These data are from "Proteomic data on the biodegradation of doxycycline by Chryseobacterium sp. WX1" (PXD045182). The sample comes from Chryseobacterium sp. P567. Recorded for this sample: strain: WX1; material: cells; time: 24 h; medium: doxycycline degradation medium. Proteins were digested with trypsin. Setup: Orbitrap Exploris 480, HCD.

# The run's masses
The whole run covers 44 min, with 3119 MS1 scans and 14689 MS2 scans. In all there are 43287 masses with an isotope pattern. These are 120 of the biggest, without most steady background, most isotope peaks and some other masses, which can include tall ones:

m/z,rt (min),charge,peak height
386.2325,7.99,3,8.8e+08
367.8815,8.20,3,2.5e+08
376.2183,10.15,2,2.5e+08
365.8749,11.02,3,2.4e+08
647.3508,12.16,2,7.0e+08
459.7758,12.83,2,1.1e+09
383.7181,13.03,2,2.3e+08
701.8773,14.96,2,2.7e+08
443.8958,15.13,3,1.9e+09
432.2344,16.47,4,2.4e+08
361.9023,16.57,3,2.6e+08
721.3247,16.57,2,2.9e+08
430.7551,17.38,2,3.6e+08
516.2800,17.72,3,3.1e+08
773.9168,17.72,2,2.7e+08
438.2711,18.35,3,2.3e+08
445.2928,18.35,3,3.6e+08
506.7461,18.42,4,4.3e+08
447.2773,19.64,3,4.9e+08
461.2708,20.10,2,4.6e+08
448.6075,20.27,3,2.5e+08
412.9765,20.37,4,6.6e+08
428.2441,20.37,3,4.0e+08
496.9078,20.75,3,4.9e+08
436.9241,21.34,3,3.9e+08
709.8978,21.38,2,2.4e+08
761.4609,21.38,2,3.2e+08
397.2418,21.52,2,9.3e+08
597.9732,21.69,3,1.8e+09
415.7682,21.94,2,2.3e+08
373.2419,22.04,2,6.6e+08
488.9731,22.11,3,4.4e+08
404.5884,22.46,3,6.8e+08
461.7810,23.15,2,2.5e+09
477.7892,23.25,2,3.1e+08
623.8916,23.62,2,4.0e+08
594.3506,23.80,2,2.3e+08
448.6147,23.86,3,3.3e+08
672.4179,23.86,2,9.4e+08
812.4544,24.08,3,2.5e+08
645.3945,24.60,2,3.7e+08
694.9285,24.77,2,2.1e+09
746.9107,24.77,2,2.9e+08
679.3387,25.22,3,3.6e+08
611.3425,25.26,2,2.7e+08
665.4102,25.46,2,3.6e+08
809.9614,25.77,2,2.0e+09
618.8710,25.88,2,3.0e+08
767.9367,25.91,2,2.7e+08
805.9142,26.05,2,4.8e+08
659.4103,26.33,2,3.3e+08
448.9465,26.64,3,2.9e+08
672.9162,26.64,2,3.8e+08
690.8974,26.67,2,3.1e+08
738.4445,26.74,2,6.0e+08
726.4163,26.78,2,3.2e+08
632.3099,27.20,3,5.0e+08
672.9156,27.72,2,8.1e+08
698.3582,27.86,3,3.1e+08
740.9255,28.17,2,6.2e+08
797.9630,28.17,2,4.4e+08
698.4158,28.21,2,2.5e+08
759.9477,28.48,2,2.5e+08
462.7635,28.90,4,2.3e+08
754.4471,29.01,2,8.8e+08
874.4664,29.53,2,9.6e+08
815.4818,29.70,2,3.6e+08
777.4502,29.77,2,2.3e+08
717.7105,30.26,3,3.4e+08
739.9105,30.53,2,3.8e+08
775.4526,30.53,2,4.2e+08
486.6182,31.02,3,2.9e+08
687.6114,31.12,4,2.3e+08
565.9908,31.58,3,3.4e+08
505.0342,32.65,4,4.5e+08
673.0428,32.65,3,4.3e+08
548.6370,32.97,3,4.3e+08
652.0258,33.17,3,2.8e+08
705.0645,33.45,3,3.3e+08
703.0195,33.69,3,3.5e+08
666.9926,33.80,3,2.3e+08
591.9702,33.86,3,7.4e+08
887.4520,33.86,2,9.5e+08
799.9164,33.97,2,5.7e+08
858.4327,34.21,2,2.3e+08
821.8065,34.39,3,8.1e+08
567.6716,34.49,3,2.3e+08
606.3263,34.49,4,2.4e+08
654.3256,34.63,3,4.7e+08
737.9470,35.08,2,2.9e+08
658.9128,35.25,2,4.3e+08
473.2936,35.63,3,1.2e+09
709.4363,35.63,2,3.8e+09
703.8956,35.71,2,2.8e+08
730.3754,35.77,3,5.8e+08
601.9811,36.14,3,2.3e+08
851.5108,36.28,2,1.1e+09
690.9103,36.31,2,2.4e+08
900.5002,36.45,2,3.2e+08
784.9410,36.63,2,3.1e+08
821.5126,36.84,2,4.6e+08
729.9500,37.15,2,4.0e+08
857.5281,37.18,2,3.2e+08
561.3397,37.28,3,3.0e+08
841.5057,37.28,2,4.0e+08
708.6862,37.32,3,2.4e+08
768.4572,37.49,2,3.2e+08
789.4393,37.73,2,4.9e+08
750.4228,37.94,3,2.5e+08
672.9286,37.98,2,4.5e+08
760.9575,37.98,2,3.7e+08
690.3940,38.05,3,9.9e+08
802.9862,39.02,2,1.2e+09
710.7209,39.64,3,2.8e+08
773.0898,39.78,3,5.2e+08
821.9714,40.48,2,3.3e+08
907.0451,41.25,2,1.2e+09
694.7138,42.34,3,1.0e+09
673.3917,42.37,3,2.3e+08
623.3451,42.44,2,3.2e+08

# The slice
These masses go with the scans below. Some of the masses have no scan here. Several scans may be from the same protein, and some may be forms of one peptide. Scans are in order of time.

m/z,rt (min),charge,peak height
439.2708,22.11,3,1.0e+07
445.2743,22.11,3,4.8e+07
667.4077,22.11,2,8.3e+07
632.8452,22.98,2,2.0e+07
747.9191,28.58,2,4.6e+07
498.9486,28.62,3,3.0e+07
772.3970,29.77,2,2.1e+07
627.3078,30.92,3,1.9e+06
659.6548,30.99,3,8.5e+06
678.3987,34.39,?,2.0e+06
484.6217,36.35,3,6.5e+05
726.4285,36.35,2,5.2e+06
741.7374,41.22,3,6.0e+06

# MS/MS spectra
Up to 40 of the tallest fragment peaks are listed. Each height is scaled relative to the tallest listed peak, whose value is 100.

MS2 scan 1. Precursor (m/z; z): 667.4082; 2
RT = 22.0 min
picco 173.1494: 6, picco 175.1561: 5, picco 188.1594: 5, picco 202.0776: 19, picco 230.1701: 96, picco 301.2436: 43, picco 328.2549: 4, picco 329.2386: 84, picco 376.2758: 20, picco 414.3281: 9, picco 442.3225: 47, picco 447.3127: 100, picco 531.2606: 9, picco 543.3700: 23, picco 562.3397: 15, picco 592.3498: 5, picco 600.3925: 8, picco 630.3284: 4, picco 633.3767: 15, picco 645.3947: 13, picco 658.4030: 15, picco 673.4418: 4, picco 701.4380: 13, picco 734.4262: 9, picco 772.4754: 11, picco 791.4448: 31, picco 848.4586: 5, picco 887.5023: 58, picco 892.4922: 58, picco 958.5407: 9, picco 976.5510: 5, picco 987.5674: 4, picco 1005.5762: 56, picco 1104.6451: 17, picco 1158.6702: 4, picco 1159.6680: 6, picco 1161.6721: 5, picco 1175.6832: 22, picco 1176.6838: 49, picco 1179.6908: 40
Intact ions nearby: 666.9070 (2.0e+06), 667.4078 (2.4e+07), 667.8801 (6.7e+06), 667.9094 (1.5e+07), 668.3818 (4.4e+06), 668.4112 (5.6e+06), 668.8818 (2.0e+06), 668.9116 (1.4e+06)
Interpretation: (tmt)-VITGTADAK(tmt) (99%)
Interpreted peaks: intact tag at 230.17, a1 at 301.24, b1 at 329.24, y1 at 376.28, a2 at 414.33, b2 at 442.32, y2 at 447.31, b3 at 543.37, y3 at 562.34, b4 at 600.39, y4 at 633.38, precursor-H2O^2 at 658.40, a5 at 673.44, b5 at 701.44, y5 at 734.43, b6 at 772.48, y6 at 791.44, b7 at 887.50, y7 at 892.49, b8 at 958.54, y8-H2O at 987.57, y8 at 1005.58

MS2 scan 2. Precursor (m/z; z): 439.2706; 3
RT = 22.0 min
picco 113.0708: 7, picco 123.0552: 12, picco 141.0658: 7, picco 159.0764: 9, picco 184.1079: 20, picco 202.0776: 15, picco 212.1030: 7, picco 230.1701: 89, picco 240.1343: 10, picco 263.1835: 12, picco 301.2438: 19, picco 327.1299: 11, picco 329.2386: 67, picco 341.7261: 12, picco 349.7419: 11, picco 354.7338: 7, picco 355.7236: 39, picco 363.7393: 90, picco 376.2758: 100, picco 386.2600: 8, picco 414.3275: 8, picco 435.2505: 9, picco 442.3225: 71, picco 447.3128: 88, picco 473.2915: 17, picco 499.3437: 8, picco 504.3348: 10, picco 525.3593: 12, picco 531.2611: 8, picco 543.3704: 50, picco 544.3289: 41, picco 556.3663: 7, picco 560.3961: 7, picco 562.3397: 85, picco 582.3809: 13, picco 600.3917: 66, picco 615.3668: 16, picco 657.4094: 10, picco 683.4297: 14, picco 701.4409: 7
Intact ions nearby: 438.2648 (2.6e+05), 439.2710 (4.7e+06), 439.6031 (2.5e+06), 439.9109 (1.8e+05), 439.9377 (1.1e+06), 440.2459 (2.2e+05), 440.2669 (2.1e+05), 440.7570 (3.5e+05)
Interpretation: not identified

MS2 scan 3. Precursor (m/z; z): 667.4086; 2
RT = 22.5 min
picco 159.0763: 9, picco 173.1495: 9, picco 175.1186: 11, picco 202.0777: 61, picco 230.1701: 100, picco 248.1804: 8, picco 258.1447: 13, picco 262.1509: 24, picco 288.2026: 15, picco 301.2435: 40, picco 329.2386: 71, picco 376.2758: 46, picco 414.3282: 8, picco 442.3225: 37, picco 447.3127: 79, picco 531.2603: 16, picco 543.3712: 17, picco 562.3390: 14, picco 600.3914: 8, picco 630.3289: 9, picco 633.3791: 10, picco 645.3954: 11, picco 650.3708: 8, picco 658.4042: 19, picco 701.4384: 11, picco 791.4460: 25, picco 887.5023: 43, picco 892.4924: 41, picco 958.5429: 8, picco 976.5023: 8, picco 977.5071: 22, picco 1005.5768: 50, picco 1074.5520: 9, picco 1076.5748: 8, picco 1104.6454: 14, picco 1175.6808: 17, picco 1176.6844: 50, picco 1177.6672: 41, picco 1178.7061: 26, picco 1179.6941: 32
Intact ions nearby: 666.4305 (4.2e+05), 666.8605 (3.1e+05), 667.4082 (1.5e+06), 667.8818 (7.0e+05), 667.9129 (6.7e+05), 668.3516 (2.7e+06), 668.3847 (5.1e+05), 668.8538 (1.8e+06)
The same precursor as scan 1. Shared peaks include that scan's b8, y1, y2, y3, y4, y6, y7 and y8.
Interpretation: (tmt)-VITGTADAK(tmt) (99%)
Interpreted peaks: int(TG) at 159.08, intact tag at 230.17, a1 at 301.24, b1 at 329.24, y1 at 376.28, a2 at 414.33, b2 at 442.32, y2 at 447.31, b3 at 543.37, y3 at 562.34, b4 at 600.39, y4 at 633.38, precursor-H2O^2 at 658.40, b5 at 701.44, y6 at 791.45, b7 at 887.50, y7 at 892.49, b8 at 958.54, y8 at 1005.58

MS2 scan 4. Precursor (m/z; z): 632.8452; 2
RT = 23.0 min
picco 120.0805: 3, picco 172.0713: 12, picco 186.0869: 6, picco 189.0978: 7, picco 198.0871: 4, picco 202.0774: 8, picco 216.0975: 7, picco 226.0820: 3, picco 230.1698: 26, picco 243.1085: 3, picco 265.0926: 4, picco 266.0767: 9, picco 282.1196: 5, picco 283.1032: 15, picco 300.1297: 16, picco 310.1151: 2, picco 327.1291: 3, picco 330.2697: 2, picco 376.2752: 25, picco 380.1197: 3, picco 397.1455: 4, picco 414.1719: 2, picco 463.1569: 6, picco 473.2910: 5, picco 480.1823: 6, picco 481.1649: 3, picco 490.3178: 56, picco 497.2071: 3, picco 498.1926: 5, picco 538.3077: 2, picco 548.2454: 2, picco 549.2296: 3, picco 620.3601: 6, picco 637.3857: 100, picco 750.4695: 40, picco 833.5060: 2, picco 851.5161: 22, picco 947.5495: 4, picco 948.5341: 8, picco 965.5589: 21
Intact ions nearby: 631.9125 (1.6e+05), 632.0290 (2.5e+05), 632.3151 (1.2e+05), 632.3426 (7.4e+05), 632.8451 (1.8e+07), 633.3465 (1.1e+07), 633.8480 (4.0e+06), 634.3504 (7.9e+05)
Interpretation: NGQNTLFNK(tmt) (99%)
Interpreted peaks: F immonium at 120.08, b2 at 172.07, int(GQ) at 186.09, int(NT-H2O) at 198.09, int(NT) at 216.10, intact tag at 230.17, int(QN) at 243.11, b3-H2O at 282.12, b3-NH3 at 283.10, b3 at 300.13, y1 at 376.28, b4-NH3 at 397.15, b4 at 414.17, y2-NH3 at 473.29, y2 at 490.32, b5-H2O at 497.21, b5-NH3 at 498.19, y7-H2O^2 at 538.31, y3-NH3 at 620.36, y3 at 637.39, y4 at 750.47, y5-H2O at 833.51, y5 at 851.52, y6-H2O at 947.55, y6-NH3 at 948.53, y6 at 965.56

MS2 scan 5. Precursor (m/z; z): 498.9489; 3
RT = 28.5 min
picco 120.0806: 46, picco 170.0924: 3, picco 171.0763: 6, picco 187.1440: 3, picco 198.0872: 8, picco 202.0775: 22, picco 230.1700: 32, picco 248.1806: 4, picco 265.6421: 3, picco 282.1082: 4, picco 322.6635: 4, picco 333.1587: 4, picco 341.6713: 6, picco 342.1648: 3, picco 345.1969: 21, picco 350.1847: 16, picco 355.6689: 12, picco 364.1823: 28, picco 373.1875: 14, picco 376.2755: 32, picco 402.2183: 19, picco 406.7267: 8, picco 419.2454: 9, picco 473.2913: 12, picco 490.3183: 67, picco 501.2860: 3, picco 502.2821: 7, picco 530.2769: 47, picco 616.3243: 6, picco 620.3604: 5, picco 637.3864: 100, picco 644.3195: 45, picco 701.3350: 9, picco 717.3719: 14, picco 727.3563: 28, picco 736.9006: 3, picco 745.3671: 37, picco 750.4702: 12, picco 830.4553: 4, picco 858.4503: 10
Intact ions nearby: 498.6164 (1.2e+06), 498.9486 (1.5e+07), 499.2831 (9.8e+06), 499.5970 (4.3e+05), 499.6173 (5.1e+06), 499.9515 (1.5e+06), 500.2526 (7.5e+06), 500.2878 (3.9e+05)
Compared with scan 4, the neutral mass is about 230.15 Da heavier. The peaks in common include scan 4's y1, y2, y3 and y4. Shifted by that mass: scan 4's b2 to 402.22, b3 to 530.28, b4 to 644.32.
Interpretation: (tmt)-N(deam)GQNTLFNK(tmt) (99%)
Interpreted peaks: F immonium at 120.08, intact tag at 230.17, b1 at 345.20, y1 at 376.28, b2 at 402.22, y2-NH3 at 473.29, y2 at 490.32, a3 at 502.28, b3 at 530.28, a4 at 616.32, y3-NH3 at 620.36, y3 at 637.39, b4 at 644.32, a5 at 717.37, b5-H2O at 727.36, b5 at 745.37, y4 at 750.47, a6 at 830.46, b6 at 858.45

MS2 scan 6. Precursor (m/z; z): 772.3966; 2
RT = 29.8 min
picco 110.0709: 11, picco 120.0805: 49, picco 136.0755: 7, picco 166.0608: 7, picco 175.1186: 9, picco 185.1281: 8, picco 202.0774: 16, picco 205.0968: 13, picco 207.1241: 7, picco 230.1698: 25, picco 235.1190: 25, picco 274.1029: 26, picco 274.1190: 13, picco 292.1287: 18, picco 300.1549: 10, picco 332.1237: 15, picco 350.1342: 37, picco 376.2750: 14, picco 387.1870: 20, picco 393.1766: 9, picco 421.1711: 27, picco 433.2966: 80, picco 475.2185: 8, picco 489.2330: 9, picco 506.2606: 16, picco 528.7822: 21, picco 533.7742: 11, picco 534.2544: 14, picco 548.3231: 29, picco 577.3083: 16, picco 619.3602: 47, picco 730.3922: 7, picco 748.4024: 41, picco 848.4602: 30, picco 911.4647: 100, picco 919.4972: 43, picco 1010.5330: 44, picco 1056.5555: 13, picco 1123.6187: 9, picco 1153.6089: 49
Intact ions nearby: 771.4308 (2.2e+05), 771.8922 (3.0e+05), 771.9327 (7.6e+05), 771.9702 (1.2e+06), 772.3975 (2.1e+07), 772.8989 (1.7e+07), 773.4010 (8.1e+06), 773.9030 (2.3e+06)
Interpretation: FSDALVYEADGK(tmt) (99%)
Interpreted peaks: F immonium at 120.08, Y immonium at 136.08, int(AL) at 185.13, intact tag at 230.17, int(SDA) at 274.10, int(DAL) at 300.15, b3-H2O at 332.12, b3 at 350.13, y1 at 376.28, int(SDAL) at 387.19, a4 at 393.18, b4 at 421.17, y2 at 433.30, a5 at 506.26, b5 at 534.25, y3 at 548.32, y4 at 619.36, y5-H2O at 730.39, y5 at 748.40, y6 at 911.46, y7 at 1010.53, y8 at 1123.62

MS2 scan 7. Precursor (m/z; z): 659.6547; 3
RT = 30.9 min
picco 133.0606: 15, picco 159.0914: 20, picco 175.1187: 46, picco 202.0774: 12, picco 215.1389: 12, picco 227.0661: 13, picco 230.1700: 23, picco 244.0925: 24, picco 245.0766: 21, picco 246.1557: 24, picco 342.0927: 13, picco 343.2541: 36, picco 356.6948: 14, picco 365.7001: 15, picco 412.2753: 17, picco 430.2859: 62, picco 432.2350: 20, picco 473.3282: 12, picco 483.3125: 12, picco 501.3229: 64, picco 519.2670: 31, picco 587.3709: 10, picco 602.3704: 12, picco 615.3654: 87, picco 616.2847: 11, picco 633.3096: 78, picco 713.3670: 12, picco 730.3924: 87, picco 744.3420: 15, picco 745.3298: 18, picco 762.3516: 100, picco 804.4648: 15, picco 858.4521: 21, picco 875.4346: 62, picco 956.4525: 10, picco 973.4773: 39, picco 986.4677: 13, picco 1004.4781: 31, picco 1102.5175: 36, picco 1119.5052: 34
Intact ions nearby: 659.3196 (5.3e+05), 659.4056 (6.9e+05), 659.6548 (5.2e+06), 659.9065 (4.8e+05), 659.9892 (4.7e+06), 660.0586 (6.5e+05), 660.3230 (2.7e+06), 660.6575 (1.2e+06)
Interpretation: (tmt)-LSANDQDELENSWAR (99%)
Interpreted peaks: W immonium at 159.09, y1 at 175.12, int(DE-H2O) at 227.07, intact tag at 230.17, int(DQ) at 244.09, int(DE) at 245.08, y2 at 246.16, b1 at 343.25, b2-H2O at 412.28, b2 at 430.29, y3 at 432.24, a3 at 473.33, b3-H2O at 483.31, b3 at 501.32, y4 at 519.27, a4 at 587.37, b4 at 615.37, y5-NH3 at 616.28, y5 at 633.31, b5-NH3 at 713.37, b5 at 730.39, y6-H2O at 744.34, y6-NH3 at 745.33, y6 at 762.35, b6 at 858.45, y7 at 875.43, b7-NH3 at 956.45, b7 at 973.48, y8-H2O at 986.47, y8 at 1004.48, b8 at 1102.52, y9 at 1119.51

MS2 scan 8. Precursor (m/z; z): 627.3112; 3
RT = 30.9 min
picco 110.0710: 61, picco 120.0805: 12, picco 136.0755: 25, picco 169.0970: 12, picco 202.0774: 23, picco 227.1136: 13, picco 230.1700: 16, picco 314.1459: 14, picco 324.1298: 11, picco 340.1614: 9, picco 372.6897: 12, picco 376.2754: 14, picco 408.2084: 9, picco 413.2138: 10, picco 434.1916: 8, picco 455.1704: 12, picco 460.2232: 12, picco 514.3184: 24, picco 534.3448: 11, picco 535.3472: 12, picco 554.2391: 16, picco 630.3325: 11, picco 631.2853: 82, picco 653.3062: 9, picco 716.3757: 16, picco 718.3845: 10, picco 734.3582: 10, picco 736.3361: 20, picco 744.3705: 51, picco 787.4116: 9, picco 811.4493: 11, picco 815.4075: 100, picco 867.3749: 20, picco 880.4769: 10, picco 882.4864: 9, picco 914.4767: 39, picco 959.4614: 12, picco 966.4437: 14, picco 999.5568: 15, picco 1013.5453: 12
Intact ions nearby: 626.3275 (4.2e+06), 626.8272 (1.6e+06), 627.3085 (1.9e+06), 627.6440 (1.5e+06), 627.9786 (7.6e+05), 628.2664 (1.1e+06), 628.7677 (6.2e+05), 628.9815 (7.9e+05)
Interpretation: (tmt)-DDNGLAVVMGHEVSHA (99%)
Interpreted peaks: H immonium at 110.07, y2 at 227.11, intact tag at 230.17, y3 at 314.15, int(GHE) at 324.13, y6^2 at 340.16, y4 at 413.21, y8^2 at 434.19, int(MGHE) at 455.17, b2 at 460.22, b4 at 631.29, a5 at 716.38, b12^2 at 734.36, y7 at 736.34, b5 at 744.37, a6 at 787.41, b6 at 815.41, y8 at 867.37, b7 at 914.48, y9 at 966.44, b8 at 1013.55

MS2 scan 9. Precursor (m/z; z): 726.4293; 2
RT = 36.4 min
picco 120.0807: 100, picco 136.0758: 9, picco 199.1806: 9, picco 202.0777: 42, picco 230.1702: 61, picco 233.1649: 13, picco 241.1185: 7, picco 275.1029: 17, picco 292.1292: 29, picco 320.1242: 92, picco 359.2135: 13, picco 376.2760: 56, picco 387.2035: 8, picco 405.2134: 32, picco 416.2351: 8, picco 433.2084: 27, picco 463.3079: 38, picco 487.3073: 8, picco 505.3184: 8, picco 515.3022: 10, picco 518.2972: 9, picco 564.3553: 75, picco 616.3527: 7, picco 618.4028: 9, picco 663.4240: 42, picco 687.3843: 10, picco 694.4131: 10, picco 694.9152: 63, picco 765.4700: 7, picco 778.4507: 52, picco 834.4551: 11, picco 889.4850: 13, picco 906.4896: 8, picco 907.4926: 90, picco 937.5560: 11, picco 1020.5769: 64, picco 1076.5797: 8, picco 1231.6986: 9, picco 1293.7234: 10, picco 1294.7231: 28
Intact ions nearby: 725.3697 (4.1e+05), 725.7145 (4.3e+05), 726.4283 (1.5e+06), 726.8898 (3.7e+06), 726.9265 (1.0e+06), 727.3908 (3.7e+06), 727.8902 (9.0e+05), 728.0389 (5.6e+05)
Interpretation: (tmt)-EGVTAFLEK(tmt) (99%)
Interpreted peaks: F immonium at 120.08, intact tag at 230.17, b1 at 359.21, y1 at 376.28, b2 at 416.24, a3 at 487.31, y2 at 505.32, b3 at 515.30, b4 at 616.35, y3 at 618.40, b5 at 687.38, y4 at 765.47, b6 at 834.46, y6 at 937.56, b8 at 1076.58

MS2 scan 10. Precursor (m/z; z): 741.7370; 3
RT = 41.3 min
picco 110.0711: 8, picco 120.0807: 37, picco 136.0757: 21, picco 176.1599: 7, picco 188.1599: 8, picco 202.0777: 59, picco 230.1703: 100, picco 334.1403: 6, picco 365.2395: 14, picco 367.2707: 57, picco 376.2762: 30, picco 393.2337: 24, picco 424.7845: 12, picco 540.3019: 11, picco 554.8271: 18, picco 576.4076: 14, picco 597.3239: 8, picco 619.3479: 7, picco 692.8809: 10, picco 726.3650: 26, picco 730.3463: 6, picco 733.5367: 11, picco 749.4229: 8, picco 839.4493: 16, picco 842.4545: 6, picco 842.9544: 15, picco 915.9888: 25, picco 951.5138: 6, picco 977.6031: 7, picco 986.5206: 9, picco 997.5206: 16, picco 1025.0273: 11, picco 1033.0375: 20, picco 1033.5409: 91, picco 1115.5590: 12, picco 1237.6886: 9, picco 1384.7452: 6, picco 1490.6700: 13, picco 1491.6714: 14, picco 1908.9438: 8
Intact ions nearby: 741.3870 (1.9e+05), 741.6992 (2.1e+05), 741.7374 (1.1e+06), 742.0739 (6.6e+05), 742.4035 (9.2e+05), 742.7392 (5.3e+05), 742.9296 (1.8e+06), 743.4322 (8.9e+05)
Interpretation: (tmt)-YFGELFEMEDK(tmt)K(tmt) (99%)
Interpreted peaks: F immonium at 120.08, Y immonium at 136.08, intact tag at 230.17, int(FGE) at 334.14, a1 at 365.24, y2^2 at 367.27, y1 at 376.28, b1 at 393.23, y3^2 at 424.78, b2 at 540.30, y5^2 at 554.83, b3 at 597.32, y6^2 at 619.35, y7^2 at 692.88, b4 at 726.37, y2 at 733.54, y8^2 at 749.42, b5 at 839.45, y10^2 at 842.45, y11^2 at 915.99, y4 at 977.60, b6 at 986.52, b7 at 1115.56, y6 at 1237.69, y7 at 1384.75, b10 at 1490.67, b10 isotope at 1491.67

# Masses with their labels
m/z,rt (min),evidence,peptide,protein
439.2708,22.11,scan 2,unknown,-
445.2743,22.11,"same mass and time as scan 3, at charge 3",(tmt)-VITGTADAK(tmt),M48 family peptidase (A0A411DP76)
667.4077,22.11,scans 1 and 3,(tmt)-VITGTADAK(tmt),M48 family peptidase (A0A411DP76)
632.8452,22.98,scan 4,NGQNTLFNK(tmt),Enoyl-CoA hydratase (A0A411DNW8)
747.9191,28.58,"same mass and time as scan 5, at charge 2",(tmt)-N(deam)GQNTLFNK(tmt),Enoyl-CoA hydratase (A0A411DNW8)
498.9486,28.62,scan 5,(tmt)-N(deam)GQNTLFNK(tmt),Enoyl-CoA hydratase (A0A411DNW8)
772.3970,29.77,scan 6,FSDALVYEADGK(tmt),pheT
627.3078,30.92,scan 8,(tmt)-DDNGLAVVMGHEVSHA,M48 family peptidase (A0A411DP76)
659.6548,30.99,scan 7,(tmt)-LSANDQDELENSWAR,pheT
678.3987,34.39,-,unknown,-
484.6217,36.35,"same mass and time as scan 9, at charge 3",(tmt)-EGVTAFLEK(tmt),Enoyl-CoA hydratase (A0A411DNW8)
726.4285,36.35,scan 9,(tmt)-EGVTAFLEK(tmt),Enoyl-CoA hydratase (A0A411DNW8)
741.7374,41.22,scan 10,(tmt)-YFGELFEMEDK(tmt)K(tmt),Enoyl-CoA hydratase (A0A411DNW8)

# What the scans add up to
- Scans 1, 3 and 8: 2 peptides of M48 family peptidase (EU348_13420, A0A411DP76, Chryseobacterium indologenes). These scans cover residues 55-63 and 126-141 of its 268 residues.
- Scans 4, 5, 9 and 10: 3 peptides of Enoyl-CoA hydratase (EU348_13070, A0A411DNW8, Chryseobacterium indologenes). These scans cover residues 85-93 and 230-250 of its 255 residues.
- Scans 6 and 7: 2 peptides of Phenylalanine--tRNA ligase beta subunit (pheT, A0A411DMG8, Chryseobacterium indologenes). These scans cover residues 502-516 and 648-659 of its 800 residues.